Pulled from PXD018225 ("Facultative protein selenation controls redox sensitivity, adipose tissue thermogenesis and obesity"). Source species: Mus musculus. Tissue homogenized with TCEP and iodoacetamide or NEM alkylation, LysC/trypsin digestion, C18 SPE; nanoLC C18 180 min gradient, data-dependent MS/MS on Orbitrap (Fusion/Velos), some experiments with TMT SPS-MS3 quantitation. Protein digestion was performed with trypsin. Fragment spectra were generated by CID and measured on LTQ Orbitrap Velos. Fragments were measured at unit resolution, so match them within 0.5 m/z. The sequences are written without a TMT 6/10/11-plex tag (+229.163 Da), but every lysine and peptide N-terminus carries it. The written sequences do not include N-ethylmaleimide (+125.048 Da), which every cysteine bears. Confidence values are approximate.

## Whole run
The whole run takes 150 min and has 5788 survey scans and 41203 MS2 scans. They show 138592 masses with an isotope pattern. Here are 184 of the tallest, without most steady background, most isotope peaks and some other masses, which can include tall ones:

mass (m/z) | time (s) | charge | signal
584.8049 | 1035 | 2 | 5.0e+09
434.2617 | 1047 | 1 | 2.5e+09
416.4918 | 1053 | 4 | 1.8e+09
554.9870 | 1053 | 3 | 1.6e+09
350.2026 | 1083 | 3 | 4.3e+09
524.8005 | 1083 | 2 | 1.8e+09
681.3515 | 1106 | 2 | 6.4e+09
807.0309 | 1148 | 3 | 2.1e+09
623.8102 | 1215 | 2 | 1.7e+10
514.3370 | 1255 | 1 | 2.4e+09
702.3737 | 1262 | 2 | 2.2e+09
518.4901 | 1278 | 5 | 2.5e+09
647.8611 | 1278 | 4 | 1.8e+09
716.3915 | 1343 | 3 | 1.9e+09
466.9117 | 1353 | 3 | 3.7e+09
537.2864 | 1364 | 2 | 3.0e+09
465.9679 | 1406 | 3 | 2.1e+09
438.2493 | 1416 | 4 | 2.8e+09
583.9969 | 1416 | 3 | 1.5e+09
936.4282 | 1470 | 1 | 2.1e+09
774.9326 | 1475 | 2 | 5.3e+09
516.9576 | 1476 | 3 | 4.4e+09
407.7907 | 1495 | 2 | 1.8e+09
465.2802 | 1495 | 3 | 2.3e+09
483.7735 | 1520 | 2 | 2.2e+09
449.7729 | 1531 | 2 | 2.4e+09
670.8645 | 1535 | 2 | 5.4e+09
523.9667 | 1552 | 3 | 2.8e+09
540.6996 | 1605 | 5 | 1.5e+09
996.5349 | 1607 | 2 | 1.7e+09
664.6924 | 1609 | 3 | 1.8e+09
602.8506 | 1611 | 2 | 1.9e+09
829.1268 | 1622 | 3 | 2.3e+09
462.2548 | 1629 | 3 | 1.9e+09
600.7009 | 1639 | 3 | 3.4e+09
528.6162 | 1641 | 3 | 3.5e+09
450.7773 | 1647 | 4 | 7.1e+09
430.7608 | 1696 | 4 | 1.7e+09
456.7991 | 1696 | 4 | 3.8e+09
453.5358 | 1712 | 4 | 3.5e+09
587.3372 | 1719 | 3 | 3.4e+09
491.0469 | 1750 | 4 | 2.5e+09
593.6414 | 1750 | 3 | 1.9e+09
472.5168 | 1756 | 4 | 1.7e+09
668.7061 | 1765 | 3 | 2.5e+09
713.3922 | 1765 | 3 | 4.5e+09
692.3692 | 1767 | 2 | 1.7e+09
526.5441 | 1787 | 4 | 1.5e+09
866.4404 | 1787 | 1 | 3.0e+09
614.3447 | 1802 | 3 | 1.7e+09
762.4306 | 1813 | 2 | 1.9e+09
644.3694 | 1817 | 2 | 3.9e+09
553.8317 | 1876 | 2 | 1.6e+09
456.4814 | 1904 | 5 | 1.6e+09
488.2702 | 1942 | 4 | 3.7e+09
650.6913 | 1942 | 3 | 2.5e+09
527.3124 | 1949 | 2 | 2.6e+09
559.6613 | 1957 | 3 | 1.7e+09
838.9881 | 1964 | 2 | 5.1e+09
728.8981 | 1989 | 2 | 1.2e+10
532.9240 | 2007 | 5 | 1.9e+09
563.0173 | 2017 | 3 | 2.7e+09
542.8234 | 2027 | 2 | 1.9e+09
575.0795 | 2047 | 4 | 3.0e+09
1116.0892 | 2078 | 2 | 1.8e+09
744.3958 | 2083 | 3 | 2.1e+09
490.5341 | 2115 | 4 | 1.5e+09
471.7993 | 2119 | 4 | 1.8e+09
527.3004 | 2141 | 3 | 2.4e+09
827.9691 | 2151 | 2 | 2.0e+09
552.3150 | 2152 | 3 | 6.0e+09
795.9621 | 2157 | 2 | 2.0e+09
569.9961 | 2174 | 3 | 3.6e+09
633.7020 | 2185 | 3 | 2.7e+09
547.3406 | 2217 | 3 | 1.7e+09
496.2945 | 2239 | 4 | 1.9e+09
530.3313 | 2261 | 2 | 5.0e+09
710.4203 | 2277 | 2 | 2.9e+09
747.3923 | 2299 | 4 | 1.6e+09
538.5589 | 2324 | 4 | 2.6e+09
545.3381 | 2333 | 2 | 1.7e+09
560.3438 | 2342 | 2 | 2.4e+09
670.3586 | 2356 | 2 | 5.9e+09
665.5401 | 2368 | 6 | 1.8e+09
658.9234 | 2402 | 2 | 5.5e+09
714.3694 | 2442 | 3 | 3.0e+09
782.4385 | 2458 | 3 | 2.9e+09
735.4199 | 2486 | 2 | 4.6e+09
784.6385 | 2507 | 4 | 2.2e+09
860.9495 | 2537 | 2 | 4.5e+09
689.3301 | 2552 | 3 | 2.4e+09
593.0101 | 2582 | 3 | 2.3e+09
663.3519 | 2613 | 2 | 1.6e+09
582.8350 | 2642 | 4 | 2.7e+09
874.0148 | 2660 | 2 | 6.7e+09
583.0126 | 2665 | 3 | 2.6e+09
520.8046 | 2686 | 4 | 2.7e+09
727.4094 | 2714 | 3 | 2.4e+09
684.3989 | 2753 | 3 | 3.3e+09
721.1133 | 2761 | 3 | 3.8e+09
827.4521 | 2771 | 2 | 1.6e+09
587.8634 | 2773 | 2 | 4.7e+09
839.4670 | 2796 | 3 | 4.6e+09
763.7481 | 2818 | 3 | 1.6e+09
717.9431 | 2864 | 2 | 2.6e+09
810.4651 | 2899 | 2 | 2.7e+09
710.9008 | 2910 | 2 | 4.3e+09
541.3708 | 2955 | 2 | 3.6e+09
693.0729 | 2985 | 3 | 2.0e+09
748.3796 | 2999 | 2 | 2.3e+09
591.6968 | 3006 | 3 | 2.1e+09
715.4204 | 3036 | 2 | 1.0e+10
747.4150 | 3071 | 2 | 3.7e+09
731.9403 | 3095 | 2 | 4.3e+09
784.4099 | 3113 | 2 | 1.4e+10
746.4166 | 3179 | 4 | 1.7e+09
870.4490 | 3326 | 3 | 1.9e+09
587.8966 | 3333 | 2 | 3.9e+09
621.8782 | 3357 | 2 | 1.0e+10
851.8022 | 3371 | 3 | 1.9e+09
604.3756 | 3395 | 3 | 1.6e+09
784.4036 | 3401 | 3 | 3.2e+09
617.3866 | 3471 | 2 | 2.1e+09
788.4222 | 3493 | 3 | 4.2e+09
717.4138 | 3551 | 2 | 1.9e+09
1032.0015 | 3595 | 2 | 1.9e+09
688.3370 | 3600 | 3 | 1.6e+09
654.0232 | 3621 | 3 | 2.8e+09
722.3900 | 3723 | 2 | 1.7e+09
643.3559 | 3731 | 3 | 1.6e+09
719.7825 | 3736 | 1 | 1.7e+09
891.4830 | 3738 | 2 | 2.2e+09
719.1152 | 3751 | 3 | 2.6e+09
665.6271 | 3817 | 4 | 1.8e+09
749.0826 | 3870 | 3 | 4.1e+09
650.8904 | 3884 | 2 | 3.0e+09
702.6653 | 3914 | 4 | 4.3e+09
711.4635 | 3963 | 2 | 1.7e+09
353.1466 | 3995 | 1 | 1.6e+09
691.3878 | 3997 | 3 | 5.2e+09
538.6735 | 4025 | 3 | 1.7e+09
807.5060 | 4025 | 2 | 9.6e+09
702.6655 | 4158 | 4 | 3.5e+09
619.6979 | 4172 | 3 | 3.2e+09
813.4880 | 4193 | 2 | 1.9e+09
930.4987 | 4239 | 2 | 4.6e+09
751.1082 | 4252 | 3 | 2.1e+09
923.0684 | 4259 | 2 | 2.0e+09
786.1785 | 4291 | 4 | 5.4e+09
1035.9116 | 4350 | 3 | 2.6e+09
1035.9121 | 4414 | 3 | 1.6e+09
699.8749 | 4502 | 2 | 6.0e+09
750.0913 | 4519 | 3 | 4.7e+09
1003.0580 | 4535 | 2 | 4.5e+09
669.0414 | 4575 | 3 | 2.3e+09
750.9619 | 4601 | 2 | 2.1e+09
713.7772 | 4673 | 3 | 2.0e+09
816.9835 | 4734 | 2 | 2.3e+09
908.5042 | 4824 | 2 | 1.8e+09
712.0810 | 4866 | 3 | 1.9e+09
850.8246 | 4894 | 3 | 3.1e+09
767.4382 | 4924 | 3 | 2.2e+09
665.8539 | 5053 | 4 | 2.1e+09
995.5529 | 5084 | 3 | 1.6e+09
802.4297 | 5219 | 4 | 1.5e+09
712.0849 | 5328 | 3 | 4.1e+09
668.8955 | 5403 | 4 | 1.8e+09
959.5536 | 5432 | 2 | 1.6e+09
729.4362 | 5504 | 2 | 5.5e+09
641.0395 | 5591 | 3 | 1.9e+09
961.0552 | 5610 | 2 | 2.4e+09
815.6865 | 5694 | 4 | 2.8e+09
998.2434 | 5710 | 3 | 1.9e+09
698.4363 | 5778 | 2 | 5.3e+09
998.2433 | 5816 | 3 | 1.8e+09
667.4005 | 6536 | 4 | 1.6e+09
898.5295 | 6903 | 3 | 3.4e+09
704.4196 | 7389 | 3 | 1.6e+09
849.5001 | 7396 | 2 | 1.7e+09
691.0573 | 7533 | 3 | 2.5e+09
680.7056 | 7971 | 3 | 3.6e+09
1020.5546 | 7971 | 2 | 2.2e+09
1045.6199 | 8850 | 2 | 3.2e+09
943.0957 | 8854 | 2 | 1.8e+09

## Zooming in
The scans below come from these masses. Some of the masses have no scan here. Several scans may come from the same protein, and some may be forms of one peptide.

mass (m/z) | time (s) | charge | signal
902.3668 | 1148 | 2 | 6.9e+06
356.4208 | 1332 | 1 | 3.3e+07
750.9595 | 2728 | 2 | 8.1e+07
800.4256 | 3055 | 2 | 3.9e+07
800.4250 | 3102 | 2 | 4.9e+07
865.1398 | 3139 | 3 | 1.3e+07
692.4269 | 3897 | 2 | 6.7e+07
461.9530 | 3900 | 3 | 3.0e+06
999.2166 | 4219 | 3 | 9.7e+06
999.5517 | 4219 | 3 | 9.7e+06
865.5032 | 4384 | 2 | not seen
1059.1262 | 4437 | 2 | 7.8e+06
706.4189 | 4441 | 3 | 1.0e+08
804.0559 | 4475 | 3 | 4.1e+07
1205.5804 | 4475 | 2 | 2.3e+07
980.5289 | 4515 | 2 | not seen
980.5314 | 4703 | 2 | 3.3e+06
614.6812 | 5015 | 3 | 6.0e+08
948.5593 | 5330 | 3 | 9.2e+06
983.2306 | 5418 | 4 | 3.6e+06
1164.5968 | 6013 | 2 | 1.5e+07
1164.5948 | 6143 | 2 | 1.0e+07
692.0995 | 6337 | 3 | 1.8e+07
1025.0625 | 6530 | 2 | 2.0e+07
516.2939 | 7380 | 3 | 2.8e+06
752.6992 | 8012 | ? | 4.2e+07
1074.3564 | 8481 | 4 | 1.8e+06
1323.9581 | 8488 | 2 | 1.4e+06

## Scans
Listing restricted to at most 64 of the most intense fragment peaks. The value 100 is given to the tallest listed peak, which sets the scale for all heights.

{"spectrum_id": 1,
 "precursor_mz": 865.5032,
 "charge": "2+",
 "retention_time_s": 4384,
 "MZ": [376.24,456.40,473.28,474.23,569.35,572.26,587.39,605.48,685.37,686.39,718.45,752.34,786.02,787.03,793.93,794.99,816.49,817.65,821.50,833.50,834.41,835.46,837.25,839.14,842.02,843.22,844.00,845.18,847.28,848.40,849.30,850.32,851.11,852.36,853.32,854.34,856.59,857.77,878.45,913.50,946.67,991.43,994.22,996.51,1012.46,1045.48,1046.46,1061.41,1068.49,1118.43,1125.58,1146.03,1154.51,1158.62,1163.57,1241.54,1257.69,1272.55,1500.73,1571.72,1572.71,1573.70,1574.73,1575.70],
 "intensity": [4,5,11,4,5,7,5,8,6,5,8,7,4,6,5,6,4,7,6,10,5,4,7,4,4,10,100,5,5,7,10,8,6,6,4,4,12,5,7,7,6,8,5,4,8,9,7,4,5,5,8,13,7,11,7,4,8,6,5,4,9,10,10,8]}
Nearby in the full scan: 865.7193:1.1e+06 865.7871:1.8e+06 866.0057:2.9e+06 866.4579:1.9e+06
Identified fragments:
  376.24 y1 +K
  605.48 y3 +TQ
  718.45 y4 +L
  1045.48 y6 +CV
  1158.62 y7 +L
  1257.69 y8 +V
  473.28 b2 +NE
  572.26 b3 +V
  685.37 b4 +L
  913.50 b5 +C
  1012.46 b6 +V
  1125.58 b7 +L
  587.39 y3-H2O
  856.59 parent-H2O^2
  474.23 b2 M+1
  1046.46 y6 M+1
Possible peptides:
1. NEVLCVLTQK	99%
Source protein: Gasdermin-E (Gsdme, Q9Z2D3)

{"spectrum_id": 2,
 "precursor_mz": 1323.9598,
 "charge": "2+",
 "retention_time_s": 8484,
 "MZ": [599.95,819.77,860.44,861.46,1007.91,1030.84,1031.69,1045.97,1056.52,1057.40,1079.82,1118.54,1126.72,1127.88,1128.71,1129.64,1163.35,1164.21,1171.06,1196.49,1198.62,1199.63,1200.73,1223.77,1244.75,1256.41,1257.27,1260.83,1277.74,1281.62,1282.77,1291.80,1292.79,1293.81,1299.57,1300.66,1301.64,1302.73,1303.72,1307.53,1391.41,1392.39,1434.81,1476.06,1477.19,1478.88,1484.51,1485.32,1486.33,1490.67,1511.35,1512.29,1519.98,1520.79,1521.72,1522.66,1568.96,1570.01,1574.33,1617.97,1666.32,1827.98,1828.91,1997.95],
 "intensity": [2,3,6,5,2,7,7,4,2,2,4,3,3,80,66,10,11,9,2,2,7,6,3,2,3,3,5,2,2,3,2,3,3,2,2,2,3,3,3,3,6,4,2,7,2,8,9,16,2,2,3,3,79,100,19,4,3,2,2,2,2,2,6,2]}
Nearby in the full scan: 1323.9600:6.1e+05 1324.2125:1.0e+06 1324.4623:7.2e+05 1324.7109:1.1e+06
Identified fragments: no ion series assigned
Possible peptides: no peptide assigned

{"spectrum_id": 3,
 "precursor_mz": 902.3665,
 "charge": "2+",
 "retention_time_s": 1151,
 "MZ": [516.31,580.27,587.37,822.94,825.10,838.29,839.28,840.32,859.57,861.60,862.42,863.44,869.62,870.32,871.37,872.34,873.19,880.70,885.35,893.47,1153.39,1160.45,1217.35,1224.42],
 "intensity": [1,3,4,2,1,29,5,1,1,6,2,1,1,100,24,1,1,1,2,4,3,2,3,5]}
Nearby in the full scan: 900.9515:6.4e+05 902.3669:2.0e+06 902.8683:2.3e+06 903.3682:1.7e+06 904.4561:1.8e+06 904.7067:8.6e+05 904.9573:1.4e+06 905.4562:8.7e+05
Identified fragments:
  580.27 y4
  1217.35 y8
  587.37 b4
  1224.42 b8
  893.47 parent-H2O^2
Possible peptides:
1. GANDFM[Oxidation]CDEM[Oxidation]ER	60%
Source protein: T-complex protein 1 subunit alpha (Tcp1, P11983), if the peptide is right

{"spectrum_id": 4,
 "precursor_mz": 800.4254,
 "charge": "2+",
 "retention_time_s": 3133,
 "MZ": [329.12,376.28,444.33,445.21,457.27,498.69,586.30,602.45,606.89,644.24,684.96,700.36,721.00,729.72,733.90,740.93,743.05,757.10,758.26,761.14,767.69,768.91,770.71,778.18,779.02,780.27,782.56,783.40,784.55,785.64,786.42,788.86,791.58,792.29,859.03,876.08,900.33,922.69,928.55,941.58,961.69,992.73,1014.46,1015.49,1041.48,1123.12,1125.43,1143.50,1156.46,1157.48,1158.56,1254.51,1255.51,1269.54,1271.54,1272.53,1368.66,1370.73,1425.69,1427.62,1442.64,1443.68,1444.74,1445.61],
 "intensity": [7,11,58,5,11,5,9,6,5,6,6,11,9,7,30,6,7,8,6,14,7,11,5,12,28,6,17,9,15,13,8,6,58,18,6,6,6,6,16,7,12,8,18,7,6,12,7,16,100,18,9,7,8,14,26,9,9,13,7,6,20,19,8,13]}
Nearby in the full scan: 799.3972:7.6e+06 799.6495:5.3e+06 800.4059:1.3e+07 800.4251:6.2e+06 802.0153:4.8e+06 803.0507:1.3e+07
Identified fragments:
  444.33 y4
  1014.46 y8
  1143.50 y9 +E
  1271.54 y10 +Q
  329.12 b1 +V
  457.27 b2 +Q
  586.30 b3 +E
  700.36 b4 +N
  1041.48 b6 +CI
  1156.46 b7 +D
  1269.54 b8 +L
  1368.66 b9 +V
  1425.69 b10 +G
  498.69 y8-H2O^2
  1125.43 y9-H2O
  1254.51 y10-NH3
  791.58 parent-H2O^2
  445.21 y4 M+1
  1015.49 y8 M+1
  1157.48 b7 M+1
  1272.53 y10 M+1
Possible peptides:
1. VQENCIDLVGR	99%
Source protein: Splicing factor 3B subunit 1 (Sf3b1, Q99NB9)

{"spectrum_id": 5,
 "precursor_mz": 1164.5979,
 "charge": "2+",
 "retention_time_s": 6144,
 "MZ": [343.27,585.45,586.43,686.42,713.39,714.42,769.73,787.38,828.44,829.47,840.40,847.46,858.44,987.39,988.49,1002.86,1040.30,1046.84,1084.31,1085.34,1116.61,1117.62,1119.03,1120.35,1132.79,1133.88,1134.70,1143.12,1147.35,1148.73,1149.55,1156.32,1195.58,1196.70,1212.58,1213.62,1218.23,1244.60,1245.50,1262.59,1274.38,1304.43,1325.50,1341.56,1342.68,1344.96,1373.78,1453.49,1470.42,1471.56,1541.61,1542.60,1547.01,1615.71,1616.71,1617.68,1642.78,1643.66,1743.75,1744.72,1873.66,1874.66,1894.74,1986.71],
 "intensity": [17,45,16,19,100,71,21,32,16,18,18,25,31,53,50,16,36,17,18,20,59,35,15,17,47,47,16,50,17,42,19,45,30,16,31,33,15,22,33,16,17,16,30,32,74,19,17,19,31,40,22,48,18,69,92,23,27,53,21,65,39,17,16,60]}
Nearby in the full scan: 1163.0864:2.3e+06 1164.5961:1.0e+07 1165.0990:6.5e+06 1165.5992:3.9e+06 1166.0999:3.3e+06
Identified fragments:
  713.39 y5
  828.44 y6 +D
  1084.31 y8 +QQ
  1212.58 y9 +Q
  1341.56 y10 +E
  1470.42 y11 +E
  1541.61 y12 +A
  1642.78 y13 +T
  1743.75 y14 +T
  343.27 b1 +L
  585.45 b3 +LE
  686.42 b4 +T
  787.38 b5 +T
  858.44 b6 +A
  987.39 b7 +E
  1116.61 b8 +E
  1244.60 b9 +Q
  1615.71 b12 +QQD
  1195.58 y9-NH3
  1453.49 y11-NH3
  840.40 b6-H2O
  586.43 b3 M+1
  1117.62 b8 M+1
  1196.70 y9-NH3 M+1
Possible peptides:
1. LLETTAEEQQQDFMFLR	99%
Source protein: tRNA methyltransferase 10 homolog C (Trmt10c, Q3UFY8)

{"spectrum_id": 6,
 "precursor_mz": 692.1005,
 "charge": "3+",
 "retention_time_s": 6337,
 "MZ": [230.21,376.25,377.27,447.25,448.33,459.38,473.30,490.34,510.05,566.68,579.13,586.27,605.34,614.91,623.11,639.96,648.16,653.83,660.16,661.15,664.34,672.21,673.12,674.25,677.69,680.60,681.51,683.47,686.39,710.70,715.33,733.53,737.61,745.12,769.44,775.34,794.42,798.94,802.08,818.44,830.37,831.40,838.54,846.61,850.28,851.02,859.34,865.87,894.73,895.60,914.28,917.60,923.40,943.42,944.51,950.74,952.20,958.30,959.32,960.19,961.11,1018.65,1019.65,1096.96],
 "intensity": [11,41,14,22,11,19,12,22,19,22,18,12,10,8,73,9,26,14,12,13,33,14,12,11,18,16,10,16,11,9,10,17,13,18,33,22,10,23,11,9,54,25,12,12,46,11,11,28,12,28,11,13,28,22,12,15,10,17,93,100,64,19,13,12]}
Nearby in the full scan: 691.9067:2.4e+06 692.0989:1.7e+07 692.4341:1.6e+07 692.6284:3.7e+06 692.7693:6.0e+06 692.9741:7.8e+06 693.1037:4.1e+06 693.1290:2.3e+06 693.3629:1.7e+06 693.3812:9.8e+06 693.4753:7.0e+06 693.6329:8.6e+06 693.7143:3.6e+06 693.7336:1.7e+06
Identified fragments:
  376.25 y1 +K
  733.53 y2 +K
  846.61 y3 +L
  917.60 y4 +A
  1018.65 y5 +T
  510.05 y5^2
  566.68 y6^2 +I
  623.11 y7^2 +I
  680.60 y8^2 +D
  745.12 y9^2 +E
  865.87 y12^2 +GAI
  473.30 b3 +DGA
  586.27 b4 +I
  715.33 b5 +E
  830.37 b6 +D
  943.42 b7 +I
  614.91 b10^2 +ITA
  850.28 b12^2 +LK
  686.39 parent-H2O^3
  377.27 y1 M+1
  831.40 b6 M+1
  944.51 b7 M+1
  1019.65 y5 M+1
Possible peptides:
1. DGAIEDIITALKK	99%
Source protein: Formin-like protein 2 (Fmnl2, A2APV2)

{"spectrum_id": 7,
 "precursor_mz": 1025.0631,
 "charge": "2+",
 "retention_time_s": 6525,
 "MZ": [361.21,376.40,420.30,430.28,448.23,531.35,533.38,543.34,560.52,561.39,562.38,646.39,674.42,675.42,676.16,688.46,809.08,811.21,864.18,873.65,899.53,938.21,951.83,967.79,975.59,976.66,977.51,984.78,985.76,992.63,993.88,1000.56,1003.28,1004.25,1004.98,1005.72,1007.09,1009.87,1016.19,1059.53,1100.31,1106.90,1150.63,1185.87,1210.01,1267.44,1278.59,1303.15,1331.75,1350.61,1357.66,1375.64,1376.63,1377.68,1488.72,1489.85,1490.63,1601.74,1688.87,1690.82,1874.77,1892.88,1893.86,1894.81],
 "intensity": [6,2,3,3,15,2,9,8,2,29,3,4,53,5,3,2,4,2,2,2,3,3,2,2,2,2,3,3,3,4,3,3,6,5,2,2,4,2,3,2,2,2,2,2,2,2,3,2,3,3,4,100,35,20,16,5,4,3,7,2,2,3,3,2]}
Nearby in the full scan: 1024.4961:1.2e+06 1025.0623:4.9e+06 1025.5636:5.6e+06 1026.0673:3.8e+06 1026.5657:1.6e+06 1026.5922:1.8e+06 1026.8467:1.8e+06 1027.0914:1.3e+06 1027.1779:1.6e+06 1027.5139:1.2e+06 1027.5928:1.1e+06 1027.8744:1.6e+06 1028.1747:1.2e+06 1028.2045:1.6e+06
Identified fragments:
  1150.63 y10
  1278.59 y11 +Q
  1375.64 y12 +P
  1488.72 y13 +I
  1601.74 y14 +I
  1688.87 y15 +S
  361.21 b1 +M
  448.23 b2 +S
  561.39 b3 +I
  674.42 b4 +I
  899.53 b6 +PQ
  1357.66 y12-H2O
  430.28 b2-H2O
  543.34 b3-H2O
  420.30 a2
  533.38 a3
  646.39 a4
  1000.56 a7
  1016.19 parent-H2O^2
  562.38 b3 M+1
  675.42 b4 M+1
  1376.63 y12 M+1
  1489.85 y13 M+1
Possible peptides:
1. MSIIPQEPVLFTGTMR	90%
Source protein: ATP-binding cassette sub-family C member 4 (Abcc4, E9Q236)

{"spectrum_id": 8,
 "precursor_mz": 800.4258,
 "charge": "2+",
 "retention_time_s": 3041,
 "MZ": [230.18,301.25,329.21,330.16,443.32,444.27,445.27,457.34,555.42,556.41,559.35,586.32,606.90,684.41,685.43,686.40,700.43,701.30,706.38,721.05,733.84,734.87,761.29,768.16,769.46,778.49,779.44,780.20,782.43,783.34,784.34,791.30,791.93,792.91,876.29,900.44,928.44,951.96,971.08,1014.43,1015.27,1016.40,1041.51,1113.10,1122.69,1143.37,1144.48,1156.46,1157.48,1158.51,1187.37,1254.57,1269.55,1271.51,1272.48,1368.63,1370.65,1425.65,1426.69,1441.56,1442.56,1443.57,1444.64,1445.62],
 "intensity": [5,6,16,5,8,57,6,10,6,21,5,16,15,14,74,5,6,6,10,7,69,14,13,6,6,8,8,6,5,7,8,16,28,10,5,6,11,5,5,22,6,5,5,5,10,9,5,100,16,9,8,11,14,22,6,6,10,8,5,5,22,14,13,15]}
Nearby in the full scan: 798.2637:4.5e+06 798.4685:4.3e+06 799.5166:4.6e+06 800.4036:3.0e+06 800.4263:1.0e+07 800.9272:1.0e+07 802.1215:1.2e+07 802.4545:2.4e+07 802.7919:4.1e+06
Same precursor as scan 4, but 2 min earlier. Shared peaks include that scan's b7, b8, b9, b10, y4, y8, y9 and y10.
Identified fragments:
  444.27 y4
  559.35 y5 +D
  1014.43 y8 +NCI
  1143.37 y9 +E
  1271.51 y10 +Q
  329.21 b1 +V
  457.34 b2 +Q
  586.32 b3 +E
  700.43 b4 +N
  928.44 b5 +C
  1041.51 b6 +I
  1156.46 b7 +D
  1269.55 b8 +L
  1368.63 b9 +V
  1425.65 b10 +G
  1254.57 y10-NH3
  301.25 a1
  791.30 parent-H2O^2
  445.27 y4 M+1
  1015.27 y8 M+1
  1144.48 y9 M+1
  1157.48 b7 M+1
  1272.48 y10 M+1
  1426.69 b10 M+1
Possible peptides:
1. VQENCIDLVGR	99%
Source protein: Splicing factor 3B subunit 1 (Sf3b1, Q99NB9)

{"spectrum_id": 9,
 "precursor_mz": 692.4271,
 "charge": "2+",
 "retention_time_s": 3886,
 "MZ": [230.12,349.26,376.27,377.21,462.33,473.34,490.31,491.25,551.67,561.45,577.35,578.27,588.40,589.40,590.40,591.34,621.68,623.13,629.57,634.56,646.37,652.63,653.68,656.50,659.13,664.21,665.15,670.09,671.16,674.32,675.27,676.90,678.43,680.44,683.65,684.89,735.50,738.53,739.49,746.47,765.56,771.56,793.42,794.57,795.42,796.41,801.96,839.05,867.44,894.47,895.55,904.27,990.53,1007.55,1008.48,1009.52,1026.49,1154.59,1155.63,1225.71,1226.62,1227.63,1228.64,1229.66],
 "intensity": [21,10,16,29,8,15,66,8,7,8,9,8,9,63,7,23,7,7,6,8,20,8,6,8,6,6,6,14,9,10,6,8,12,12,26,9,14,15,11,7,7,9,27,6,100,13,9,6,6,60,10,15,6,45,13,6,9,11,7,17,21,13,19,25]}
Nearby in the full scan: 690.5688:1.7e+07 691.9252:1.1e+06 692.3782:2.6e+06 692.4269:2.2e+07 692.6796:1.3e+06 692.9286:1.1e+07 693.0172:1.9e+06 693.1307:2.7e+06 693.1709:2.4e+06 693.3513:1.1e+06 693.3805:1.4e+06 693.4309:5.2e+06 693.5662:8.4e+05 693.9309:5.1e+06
Identified fragments:
  376.27 y1 +K
  591.34 y3 +TN
  738.53 y4 +F
  795.42 y5 +G
  894.47 y6 +V
  1007.55 y7 +L
  377.21 b1 +F
  589.40 b3 +LV
  646.37 b4 +G
  793.42 b5 +F
  349.26 a1
  462.33 a2
  561.45 a3
  765.56 a5
  473.34 y2-NH3 or b2-NH3
  490.31 y2 or b2
  683.65 parent-H2O^2
  590.40 b3 M+1
  794.57 b5 M+1
  796.41 y5 M+1
  895.55 y6 M+1
Possible peptides:
1. FLVGFTNK	99%
Source protein: Translocon-associated protein subunit alpha (Ssr1, Q9CY50)

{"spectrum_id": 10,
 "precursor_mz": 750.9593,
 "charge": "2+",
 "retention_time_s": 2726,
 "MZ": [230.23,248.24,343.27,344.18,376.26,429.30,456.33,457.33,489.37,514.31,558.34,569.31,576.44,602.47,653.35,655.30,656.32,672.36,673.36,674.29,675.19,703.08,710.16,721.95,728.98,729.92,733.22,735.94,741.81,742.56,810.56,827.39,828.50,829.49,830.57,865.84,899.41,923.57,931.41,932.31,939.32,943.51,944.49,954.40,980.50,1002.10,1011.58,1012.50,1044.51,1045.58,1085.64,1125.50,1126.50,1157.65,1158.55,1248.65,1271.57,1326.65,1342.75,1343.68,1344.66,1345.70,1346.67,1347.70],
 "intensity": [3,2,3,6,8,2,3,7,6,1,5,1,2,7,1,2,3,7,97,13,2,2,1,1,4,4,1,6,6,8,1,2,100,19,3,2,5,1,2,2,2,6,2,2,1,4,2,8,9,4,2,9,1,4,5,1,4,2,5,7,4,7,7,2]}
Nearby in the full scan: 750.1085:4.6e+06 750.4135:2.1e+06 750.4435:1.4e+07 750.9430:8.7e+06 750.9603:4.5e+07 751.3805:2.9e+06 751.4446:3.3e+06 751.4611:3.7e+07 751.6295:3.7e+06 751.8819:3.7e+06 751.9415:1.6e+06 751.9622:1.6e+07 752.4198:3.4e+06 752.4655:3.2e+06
Identified fragments:
  376.26 y1 +K
  489.37 y2 +I
  602.47 y3 +L
  828.50 y5 +PE
  943.51 y6 +D
  1044.51 y7 +T
  1157.65 y8 +L
  344.18 b1 +N
  457.33 b2 +L
  558.34 b3 +T
  673.36 b4 +D
  899.41 b6 +PE
  1012.50 b7 +L
  1125.50 b8 +I
  655.30 b4-H2O
  656.32 b4-NH3
  429.30 a2
  674.29 b4 M+1
  829.49 y5 M+1
  944.49 y6 M+1
  1045.58 y7 M+1
  1126.50 b8 M+1
Possible peptides:
1. NLTDPELIK	99%
Source protein: LYR motif-containing protein 1 (Lyrm1, Q9CQB7)

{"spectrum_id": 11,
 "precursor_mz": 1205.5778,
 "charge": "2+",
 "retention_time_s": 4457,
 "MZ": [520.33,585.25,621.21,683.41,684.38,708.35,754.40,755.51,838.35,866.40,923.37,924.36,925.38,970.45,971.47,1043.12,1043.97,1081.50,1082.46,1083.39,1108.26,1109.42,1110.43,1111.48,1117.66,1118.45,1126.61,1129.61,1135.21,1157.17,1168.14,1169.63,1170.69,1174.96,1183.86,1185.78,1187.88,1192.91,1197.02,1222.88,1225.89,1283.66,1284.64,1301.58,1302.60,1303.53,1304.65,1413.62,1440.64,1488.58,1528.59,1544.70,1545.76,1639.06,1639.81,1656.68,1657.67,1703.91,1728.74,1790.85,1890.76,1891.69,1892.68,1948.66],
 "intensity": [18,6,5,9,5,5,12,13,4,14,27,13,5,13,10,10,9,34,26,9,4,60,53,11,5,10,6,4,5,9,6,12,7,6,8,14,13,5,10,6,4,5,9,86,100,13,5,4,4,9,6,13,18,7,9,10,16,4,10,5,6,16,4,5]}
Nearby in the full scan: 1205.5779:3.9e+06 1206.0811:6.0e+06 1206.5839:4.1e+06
Identified fragments:
  520.33 y3 +GSK
  683.41 y4 +Y
  754.40 y5 +A
  970.45 y7 +SE
  1117.66 y8 +F
  1301.58 y10 +PS
  1544.70 y12 +GW
  621.21 b2 +YC
  708.35 b3 +S
  923.37 b6 +GTG
  1109.42 b7 +W
  1440.64 b10 +PSF
  1656.68 b12 +SE
  1890.76 b14 +AY
  1283.66 y10-H2O
  1284.64 y10-NH3
  838.35 a5
  1081.50 a7
  866.40 b5 or y6-NH3
  684.38 y4 M+1
  924.36 b6 M+1
  971.47 y7 M+1
  1110.43 b7 M+1
Possible peptides:
1. YCSGTGWPSFSEAYGSK	99%
Source protein: Methionine-R-sulfoxide reductase B2, mitochondrial (Msrb2, Q78J03)

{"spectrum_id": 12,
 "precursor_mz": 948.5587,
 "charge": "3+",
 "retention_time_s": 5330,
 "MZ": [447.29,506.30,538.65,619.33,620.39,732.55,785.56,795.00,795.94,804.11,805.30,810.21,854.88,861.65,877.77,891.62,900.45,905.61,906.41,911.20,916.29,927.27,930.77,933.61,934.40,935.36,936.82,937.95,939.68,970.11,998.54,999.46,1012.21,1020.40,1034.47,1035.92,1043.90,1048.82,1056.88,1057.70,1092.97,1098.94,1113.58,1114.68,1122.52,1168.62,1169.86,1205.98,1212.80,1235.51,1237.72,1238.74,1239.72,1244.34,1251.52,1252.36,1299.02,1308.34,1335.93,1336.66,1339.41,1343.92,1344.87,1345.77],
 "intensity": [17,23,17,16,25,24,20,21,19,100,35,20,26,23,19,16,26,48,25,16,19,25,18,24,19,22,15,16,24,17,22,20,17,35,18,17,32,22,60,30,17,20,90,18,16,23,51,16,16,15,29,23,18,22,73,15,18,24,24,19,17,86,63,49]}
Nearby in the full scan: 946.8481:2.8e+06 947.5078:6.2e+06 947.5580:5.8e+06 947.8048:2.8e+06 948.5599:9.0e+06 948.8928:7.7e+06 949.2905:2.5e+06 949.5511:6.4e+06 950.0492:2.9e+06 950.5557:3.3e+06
Identified fragments:
  447.29 y2 +AK
  1034.47 y8
  804.11 y11^2 +KNT
  861.65 y12^2 +D
  911.20 y13^2 +V
  1056.88 y16^2 +GSF
  1113.58 y17^2 +I
  1169.86 y18^2 +I
  1251.52 y19^2 +Y
  506.30 b2 +IY
  619.33 b3 +I
  732.55 b4 +I
  1122.52 b8
  1237.72 b9 +D
  854.88 b11^2 +KN
  905.61 b12^2 +T
  1020.40 b14^2 +QT
  1048.82 b15^2 +G
  1098.94 b16^2 +T
  1238.74 b9 M+1
Possible peptides:
1. IYIIGSFVDKNTQTGTSLAK	99%
Source protein: tRNA methyltransferase 10 homolog C (Trmt10c, Q3UFY8)

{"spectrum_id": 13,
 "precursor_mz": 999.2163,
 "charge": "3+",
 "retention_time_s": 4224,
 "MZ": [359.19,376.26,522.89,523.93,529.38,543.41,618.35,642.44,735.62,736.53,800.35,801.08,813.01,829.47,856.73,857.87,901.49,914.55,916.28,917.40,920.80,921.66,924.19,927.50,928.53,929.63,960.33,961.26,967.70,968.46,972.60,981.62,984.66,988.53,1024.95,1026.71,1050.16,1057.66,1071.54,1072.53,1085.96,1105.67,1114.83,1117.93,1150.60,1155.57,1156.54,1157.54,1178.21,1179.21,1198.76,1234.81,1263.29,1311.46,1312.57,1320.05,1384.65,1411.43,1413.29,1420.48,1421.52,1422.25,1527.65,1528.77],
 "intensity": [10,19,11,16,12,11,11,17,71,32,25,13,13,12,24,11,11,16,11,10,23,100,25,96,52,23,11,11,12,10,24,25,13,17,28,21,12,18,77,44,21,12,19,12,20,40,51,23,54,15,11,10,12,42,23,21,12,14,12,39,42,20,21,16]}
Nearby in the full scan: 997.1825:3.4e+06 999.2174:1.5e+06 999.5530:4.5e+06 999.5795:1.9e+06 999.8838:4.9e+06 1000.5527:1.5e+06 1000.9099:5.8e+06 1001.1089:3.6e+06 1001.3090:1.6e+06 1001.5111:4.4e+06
Identified fragments:
  376.26 y1 +K
  916.28 y5
  1155.57 y8 +PAA
  1085.96 y15^2
  359.19 b1 +E
  529.38 b3 +LG
  642.44 b4 +L
  735.62 b10^2
  800.35 b11^2 +E
  856.73 b12^2 +I
Possible peptides:
1. ELGLPSGKNDEIEPAAFTYEK	99%
Source protein: 1-phosphatidylinositol 4,5-bisphosphate phosphodiesterase (Plcb4, Q91UZ1)

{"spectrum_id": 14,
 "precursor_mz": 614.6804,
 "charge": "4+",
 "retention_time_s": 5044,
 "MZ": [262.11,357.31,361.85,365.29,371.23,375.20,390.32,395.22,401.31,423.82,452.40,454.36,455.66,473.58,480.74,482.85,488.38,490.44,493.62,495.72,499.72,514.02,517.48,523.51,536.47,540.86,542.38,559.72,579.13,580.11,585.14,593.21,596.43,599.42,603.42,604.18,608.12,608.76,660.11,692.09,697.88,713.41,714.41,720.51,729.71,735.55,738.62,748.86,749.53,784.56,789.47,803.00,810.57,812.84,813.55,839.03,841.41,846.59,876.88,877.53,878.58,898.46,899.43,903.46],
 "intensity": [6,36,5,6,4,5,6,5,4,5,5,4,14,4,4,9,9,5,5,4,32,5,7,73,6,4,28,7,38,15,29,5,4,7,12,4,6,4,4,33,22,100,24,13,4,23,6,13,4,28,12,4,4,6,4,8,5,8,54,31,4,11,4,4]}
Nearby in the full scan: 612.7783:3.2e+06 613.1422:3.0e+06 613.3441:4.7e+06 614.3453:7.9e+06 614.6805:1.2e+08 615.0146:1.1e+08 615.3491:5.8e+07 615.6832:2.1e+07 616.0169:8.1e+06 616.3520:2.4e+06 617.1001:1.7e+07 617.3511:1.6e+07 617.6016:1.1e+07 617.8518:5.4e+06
Identified fragments: no ion series assigned
Possible peptides: unknown

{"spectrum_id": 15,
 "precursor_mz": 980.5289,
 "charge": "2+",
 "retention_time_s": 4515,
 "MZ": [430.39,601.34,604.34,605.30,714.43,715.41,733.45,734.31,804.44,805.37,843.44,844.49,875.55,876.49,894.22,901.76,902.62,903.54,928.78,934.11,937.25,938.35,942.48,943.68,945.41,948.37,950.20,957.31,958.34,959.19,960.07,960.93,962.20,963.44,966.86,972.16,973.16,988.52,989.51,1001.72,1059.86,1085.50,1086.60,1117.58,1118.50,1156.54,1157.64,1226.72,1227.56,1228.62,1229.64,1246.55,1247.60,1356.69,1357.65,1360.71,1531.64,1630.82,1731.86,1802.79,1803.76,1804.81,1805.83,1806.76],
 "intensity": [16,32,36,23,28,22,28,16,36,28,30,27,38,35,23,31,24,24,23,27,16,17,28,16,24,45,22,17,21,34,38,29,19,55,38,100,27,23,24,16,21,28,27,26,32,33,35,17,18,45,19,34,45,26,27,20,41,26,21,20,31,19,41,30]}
Identified fragments:
  604.34 y2 +CK
  733.45 y3 +E
  804.44 y4 +A
  875.55 y5 +A
  988.52 y6 +L
  1117.58 y7 +E
  1246.55 y8 +E
  430.39 b2 +TV
  601.34 b4 +GN
  714.43 b5 +I
  843.44 b6 +E
  1085.50 b8 +EL
  1156.54 b9 +A
  1227.56 b10 +A
  1356.69 b11 +E
  734.31 y3 M+1
  1357.65 b11 M+1
Possible peptides:
1. TVGNIEELAAECK	99%
Source protein: Dehydrogenase/reductase SDR family member 11 (Dhrs11, Q3U0B3)

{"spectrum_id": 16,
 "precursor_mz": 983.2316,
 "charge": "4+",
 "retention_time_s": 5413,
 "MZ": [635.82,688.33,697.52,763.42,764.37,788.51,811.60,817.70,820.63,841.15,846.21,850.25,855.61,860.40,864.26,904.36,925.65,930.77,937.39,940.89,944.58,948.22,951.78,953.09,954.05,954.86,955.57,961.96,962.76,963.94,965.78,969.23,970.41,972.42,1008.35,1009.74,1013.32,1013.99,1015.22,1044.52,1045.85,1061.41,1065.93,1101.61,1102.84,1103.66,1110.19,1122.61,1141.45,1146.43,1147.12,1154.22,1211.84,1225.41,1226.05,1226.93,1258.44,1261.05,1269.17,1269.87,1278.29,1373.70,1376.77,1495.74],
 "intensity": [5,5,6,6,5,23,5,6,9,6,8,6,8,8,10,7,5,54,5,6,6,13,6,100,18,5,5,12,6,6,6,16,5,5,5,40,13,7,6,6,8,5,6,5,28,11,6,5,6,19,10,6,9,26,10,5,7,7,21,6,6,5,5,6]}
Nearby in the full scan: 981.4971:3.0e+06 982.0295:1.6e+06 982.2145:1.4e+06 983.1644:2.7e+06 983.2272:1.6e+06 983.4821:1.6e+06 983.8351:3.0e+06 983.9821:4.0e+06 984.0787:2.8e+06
Identified fragments:
  953.09 y14^2
  1009.74 y15^2 +I
  1102.84 y16^2 +W
  1146.43 y17^2 +S
  1211.84 y18^2 +M
  1269.17 y19^2 +D
  763.42 b5
  937.39 b7 +SS
  820.63 b13^2
  1013.32 b16^2 +SWI
  855.61 y13-H3PO4^2
  948.22 b15-H2O^2
Possible peptides:
1. VEM[Oxidation]GTSSQNDVDMSWIPQETLNQINKAS[Phospho]PR	85%
Source protein: Translocon-associated protein subunit alpha (Ssr1, Q9CY50)

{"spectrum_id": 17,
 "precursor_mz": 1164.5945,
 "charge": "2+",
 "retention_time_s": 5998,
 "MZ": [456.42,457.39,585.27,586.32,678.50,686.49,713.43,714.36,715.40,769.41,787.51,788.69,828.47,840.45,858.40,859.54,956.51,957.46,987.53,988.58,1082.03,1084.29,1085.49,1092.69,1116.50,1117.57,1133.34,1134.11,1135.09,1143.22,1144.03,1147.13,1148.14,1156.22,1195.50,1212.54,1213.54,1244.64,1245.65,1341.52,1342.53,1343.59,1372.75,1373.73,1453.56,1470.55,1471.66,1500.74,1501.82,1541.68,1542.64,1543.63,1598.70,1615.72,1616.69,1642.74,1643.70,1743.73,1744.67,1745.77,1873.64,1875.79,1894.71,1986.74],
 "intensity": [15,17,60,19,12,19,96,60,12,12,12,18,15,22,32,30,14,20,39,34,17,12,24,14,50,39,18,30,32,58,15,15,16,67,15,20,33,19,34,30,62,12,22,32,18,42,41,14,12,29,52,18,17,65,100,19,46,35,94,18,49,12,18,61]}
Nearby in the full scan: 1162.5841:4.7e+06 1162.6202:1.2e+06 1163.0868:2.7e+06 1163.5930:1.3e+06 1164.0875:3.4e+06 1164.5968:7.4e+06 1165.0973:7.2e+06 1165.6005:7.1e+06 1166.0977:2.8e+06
The same precursor as scan 5, but 2 min earlier. The peaks in common include scan 5's y5, y6, y9, y10, y11, y12, y13 and y14.
Identified fragments:
  713.43 y5
  828.47 y6 +D
  956.51 y7 +Q
  1212.54 y9 +QQ
  1341.52 y10 +E
  1470.55 y11 +E
  1541.68 y12 +A
  1642.74 y13 +T
  1743.73 y14 +T
  456.42 b2 +LL
  585.27 b3 +E
  686.49 b4 +T
  787.51 b5 +T
  858.40 b6 +A
  987.53 b7 +E
  1116.50 b8 +E
  1244.64 b9 +Q
  1372.75 b10 +Q
  1500.74 b11 +Q
  1615.72 b12 +D
  1195.50 y9-NH3
  1453.56 y11-NH3
  769.41 b5-H2O
  840.45 b6-H2O
  1598.70 b12-NH3
  1875.79 b14-H2O
  586.32 b3 M+1
  1117.57 b8 M+1
  1471.66 y11 M+1
  1501.82 b11 M+1
Possible peptides:
1. LLETTAEEQQQDFMFLR	99%
Source protein: tRNA methyltransferase 10 homolog C (Trmt10c, Q3UFY8)

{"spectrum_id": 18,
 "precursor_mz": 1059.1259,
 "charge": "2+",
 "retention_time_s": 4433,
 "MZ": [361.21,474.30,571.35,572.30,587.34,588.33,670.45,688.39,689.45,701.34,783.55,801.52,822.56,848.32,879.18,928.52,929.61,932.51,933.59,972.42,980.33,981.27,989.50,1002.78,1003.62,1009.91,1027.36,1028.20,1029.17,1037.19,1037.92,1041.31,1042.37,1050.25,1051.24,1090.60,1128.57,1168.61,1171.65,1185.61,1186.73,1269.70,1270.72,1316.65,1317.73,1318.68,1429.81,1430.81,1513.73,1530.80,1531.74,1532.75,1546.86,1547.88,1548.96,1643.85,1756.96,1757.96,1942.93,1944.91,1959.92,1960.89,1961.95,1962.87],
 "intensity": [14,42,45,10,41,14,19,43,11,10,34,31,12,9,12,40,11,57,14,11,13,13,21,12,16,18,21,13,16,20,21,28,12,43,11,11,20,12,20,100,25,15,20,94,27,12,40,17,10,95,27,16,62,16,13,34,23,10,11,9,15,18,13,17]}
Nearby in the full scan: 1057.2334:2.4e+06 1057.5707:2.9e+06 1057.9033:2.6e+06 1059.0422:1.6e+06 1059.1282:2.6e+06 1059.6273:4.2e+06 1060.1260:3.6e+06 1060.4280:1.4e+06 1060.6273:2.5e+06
Identified fragments:
  571.35 y5
  928.52 y6 +K
  1128.57 y8 +TV
  1185.61 y9 +G
  1316.65 y10 +M
  1429.81 y11 +I
  1530.80 y12 +T
  1643.85 y13 +I
  1756.96 y14 +L
  879.18 y14^2
  361.21 b1 +M
  587.34 b3 +LI
  688.39 b4 +T
  801.52 b5 +I
  932.51 b6 +M
  989.50 b7 +G
  1090.60 b8 +T
  1546.86 b10 +VK
  1942.93 b14
  1168.61 y9-NH3
  1513.73 y12-NH3
  670.45 b4-H2O
  783.55 b5-H2O
  1171.65 b9-H2O
  474.30 b2 or y4
  822.56 y13^2 or b11^2
  1050.25 parent-H2O^2
  572.30 y5 M+1
  588.33 b3 M+1
  689.45 b4 M+1
  929.61 y6 M+1
  933.59 b6 M+1
  1186.73 y9 M+1
  1317.73 y10 M+1
  1430.81 y11 M+1
  1531.74 y12 M+1
  1547.88 b10 M+1
Possible peptides:
1. MLITIMGTVKPNANR	99%
Source protein: Galectin-3 (Lgals3, P16110)

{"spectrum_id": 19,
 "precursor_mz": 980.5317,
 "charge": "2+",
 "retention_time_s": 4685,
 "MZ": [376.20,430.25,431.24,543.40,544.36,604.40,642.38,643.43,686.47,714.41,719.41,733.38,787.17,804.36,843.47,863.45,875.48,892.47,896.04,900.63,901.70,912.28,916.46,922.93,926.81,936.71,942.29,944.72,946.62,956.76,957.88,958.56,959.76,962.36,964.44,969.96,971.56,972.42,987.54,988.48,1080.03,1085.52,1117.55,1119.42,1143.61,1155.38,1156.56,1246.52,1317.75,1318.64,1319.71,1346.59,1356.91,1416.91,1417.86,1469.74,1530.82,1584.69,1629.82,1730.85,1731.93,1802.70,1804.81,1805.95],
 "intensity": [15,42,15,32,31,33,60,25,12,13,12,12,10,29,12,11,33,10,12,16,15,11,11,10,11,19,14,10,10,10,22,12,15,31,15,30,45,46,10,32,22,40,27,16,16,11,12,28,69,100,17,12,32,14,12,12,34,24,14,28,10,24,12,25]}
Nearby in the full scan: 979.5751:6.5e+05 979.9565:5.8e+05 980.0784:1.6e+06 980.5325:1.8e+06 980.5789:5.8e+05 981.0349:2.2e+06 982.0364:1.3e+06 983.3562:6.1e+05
Same precursor as scan 15, but 3 min later. The peaks in common include that scan's b11, y2, y3, y4, y5, y6, y7 and y8.
Identified fragments:
  376.20 y1 +K
  604.40 y2 +C
  733.38 y3 +E
  804.36 y4 +A
  875.48 y5 +A
  988.48 y6 +L
  1117.55 y7 +E
  1246.52 y8 +E
  1530.82 y11 +GNI
  1629.82 y12 +V
  430.25 b2 +TV
  714.41 b5 +GNI
  843.47 b6 +E
  972.42 b7 +E
  1085.52 b8 +L
  1156.56 b9 +A
  1356.91 b11 +AE
  1584.69 b12 +C
  686.47 a5
  971.56 parent-H2O^2
  431.24 b2 M+1
Possible peptides:
1. TVGNIEELAAECK	99%
Source protein: Dehydrogenase/reductase SDR family member 11 (Dhrs11, Q3U0B3)

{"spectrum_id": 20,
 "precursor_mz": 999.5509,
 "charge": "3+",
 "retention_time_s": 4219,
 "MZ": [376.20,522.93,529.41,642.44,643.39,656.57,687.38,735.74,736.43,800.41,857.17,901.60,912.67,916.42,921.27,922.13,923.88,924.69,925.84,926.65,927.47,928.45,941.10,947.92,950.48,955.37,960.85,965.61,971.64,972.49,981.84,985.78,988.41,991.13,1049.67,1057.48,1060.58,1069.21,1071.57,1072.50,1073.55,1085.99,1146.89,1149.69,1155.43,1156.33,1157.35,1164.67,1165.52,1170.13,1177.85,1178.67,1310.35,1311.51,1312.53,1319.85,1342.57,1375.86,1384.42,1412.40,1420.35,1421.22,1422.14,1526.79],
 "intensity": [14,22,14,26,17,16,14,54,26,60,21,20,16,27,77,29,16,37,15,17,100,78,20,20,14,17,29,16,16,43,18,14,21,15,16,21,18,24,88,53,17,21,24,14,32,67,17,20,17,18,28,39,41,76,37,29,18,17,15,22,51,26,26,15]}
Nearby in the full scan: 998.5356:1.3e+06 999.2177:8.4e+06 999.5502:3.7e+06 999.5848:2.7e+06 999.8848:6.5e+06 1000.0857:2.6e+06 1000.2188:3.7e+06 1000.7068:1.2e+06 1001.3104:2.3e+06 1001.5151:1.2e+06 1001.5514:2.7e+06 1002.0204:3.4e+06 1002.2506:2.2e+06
Identified fragments:
  376.20 y1 +K
  916.42 y5
  1155.43 y8 +PAA
  1526.79 y11 +EIE
  1057.48 y14^2 +KND
  1085.99 y15^2 +G
  1177.85 y17^2 +PS
  529.41 b3 +ELG
  642.44 b4 +L
  735.74 b10^2
  800.41 b11^2 +E
  921.27 b13^2 +IE
  1164.67 b18^2
  1310.35 b20^2 or y20-H2O^2
Possible peptides:
1. ELGLPSGKNDEIEPAAFTYEK as its M+1 isotope	80%
2. ELGLPSGKN[Deamidated]DEIEPAAFTYEK	20%
A deamidated peptide is hard to tell from a heavier isotope of the unmodified one.
Source protein: 1-phosphatidylinositol 4,5-bisphosphate phosphodiesterase (Plcb4, Q91UZ1)

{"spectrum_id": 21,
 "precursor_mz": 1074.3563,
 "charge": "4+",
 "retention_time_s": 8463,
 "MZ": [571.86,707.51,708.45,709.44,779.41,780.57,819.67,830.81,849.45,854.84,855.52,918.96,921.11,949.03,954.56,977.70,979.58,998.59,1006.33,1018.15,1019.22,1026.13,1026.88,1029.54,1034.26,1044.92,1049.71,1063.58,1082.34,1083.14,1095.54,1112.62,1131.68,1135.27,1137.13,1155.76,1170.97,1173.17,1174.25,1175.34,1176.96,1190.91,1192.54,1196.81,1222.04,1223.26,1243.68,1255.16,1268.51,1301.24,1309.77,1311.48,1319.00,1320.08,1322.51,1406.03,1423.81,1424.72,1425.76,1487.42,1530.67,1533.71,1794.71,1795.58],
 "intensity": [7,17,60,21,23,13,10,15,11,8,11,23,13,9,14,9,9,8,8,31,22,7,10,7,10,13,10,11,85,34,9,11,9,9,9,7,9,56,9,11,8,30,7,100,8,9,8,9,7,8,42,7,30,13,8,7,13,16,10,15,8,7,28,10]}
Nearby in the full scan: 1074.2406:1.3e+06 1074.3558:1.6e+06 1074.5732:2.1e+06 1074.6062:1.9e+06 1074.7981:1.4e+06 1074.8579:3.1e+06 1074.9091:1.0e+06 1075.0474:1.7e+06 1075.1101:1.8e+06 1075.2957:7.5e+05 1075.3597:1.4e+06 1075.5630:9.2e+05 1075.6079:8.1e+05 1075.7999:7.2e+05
Identified fragments:
  708.45 y6
  779.41 y7 +A
  1006.33 y10 +GGL
  1063.58 y11 +G
  954.56 b15^2
  1082.34 b18^2 +GAQ
  1322.51 b23-H2O^2
  854.84 b13^2 or b4
  1018.15 y21^2 or b17^2
  709.44 y6 M+1
  780.57 y7 M+1
Possible peptides:
1. KPGILGDSPLGTLQAGAQPSNSLLGELSAGGGLAPELPPR	90%
Source protein: Ribonucleoprotein PTB-binding 1 (Raver1, Q9CW46)

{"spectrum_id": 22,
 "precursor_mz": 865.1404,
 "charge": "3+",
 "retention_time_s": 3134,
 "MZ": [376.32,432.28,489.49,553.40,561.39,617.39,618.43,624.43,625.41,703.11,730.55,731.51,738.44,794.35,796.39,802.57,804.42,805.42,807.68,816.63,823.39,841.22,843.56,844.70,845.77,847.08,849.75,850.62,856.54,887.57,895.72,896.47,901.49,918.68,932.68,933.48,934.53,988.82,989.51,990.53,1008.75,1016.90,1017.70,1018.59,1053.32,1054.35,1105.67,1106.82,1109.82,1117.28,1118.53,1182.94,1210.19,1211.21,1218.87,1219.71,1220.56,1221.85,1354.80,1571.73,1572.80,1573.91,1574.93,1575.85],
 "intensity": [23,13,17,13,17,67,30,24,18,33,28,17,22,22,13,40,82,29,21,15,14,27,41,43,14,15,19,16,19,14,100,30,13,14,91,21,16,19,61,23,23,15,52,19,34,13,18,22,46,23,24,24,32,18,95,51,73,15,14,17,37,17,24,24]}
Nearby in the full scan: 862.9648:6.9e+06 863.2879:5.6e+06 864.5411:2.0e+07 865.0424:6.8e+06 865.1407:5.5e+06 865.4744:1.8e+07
Identified fragments:
  376.32 y1 +K
  489.49 y2 +L
  617.39 y4 +GA
  730.55 y5 +I
  1118.53 y8 +QEM
  895.72 y12^2
  1117.28 y16^2
  432.28 b2 +MA
  561.39 b3 +E
  804.42 b5 +QD
  703.11 b8^2 +NKE
  738.44 b9^2 +A
  802.57 b10^2 +Q
  932.68 b12^2 +EM
  988.82 b13^2 +I
  1053.32 b15^2 +GA
  1109.82 b16^2 +L
  843.56 y6-H2O
  901.49 b6-NH3
  618.43 y4 M+1
  731.51 y5 M+1
  805.42 b5 M+1
Possible peptides:
1. MAEQDNKEAQEMIGALK	99%
Source protein: Cytospin-A (Specc1l, Q2KN98)

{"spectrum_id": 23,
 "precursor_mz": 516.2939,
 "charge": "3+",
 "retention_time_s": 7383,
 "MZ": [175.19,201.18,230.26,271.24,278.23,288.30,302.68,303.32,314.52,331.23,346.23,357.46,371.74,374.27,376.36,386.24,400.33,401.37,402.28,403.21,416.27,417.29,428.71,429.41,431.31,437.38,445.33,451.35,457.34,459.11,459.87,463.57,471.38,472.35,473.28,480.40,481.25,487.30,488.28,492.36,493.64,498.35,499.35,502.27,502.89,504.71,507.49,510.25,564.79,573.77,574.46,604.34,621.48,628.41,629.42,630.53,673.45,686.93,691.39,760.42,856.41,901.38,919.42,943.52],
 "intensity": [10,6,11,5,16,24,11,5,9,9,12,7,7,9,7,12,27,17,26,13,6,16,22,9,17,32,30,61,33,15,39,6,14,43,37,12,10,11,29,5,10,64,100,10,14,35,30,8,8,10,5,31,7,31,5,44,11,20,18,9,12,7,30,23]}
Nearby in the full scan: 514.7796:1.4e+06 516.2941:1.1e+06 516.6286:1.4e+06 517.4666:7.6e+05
Identified fragments:
  175.19 y1 +R
  288.30 y2 +L
  201.18 y3^2 +L
  628.41 y5 +IN
  856.41 y6 +C
  428.71 y6^2
  943.52 y7 +S
  472.35 y7^2
  457.34 b2 +NL
  604.34 b3 +F
  691.39 b4 +S
  919.42 b5 +C
  573.77 b7^2 +IN
  630.53 b8^2 +L
  686.93 b9^2 +L
  271.24 y2-NH3
  498.35 y4-NH3
  673.45 b4-H2O
  901.38 b5-H2O
  451.35 b5-H2O^2
  564.79 b7-H2O^2
  621.48 b8-H2O^2
  510.25 parent-H2O^3
  629.42 y5 M+1
Possible peptides:
1. NLFSCINLLR	99%
Source protein: Striatin-interacting protein 1 (Strip1, Q8C079) (or a close relative)

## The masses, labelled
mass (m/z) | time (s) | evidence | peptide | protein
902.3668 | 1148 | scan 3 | GANDFM[Oxidation]CDEM[Oxidation]ER (uncertain) | Tcp1, if the peptide is right
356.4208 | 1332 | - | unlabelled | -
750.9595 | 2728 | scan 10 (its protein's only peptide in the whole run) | NLTDPELIK | Lyrm1 (rests on one peptide)
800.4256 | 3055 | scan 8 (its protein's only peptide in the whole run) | VQENCIDLVGR | Sf3b1 (rests on one peptide)
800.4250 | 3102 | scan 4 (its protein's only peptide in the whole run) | VQENCIDLVGR | Sf3b1 (rests on one peptide)
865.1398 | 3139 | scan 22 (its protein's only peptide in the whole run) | MAEQDNKEAQEMIGALK | Specc1l (rests on one peptide)
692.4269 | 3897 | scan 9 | FLVGFTNK | Ssr1
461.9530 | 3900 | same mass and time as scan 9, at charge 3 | FLVGFTNK | Ssr1
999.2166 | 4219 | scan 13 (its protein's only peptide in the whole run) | ELGLPSGKNDEIEPAAFTYEK | Plcb4 (rests on one peptide)
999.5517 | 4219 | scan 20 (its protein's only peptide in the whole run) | ELGLPSGKNDEIEPAAFTYEK as its M+1 isotope (uncertain) | Plcb4 (rests on one peptide)
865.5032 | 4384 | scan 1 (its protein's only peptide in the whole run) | NEVLCVLTQK | Gsdme (rests on one peptide)
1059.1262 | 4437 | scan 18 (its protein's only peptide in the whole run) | MLITIMGTVKPNANR | Lgals3 (rests on one peptide)
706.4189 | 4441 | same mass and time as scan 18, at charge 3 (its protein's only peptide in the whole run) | MLITIMGTVKPNANR | Lgals3 (rests on one peptide)
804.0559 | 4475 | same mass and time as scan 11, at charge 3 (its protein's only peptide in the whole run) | YCSGTGWPSFSEAYGSK | Msrb2 (rests on one peptide)
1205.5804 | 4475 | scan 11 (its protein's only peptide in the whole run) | YCSGTGWPSFSEAYGSK | Msrb2 (rests on one peptide)
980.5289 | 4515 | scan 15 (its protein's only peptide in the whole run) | TVGNIEELAAECK | Dhrs11 (rests on one peptide)
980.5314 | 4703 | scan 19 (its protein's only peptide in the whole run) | TVGNIEELAAECK | Dhrs11 (rests on one peptide)
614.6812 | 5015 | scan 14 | unlabelled | -
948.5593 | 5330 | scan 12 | IYIIGSFVDKNTQTGTSLAK | Trmt10c
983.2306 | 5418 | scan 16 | VEM[Oxidation]GTSSQNDVDMSWIPQETLNQINKAS[Phospho]PR | Ssr1
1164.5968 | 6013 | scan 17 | LLETTAEEQQQDFMFLR | Trmt10c
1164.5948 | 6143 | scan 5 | LLETTAEEQQQDFMFLR | Trmt10c
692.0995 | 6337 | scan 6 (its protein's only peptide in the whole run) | DGAIEDIITALKK | Fmnl2 (rests on one peptide)
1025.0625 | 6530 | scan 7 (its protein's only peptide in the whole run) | MSIIPQEPVLFTGTMR | Abcc4 (rests on one peptide)
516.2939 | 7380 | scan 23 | NLFSCINLLR | Strip1 (or a close relative)
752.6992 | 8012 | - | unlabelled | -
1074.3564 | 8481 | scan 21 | KPGILGDSPLGTLQAGAQPSNSLLGELSAGGGLAPELPPR | Raver1
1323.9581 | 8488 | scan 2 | unlabelled | -

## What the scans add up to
- Scans 5, 12 and 17: 2 peptides of tRNA methyltransferase 10 homolog C (Trmt10c, Q3UFY8). These scans cover residues 160-176 and 301-320 of its 414 residues.
- Scans 9 and 16: 2 peptides of Translocon-associated protein subunit alpha (Ssr1, Q9CY50). These scans cover residues 103-110 and 241-270 of its 286 residues.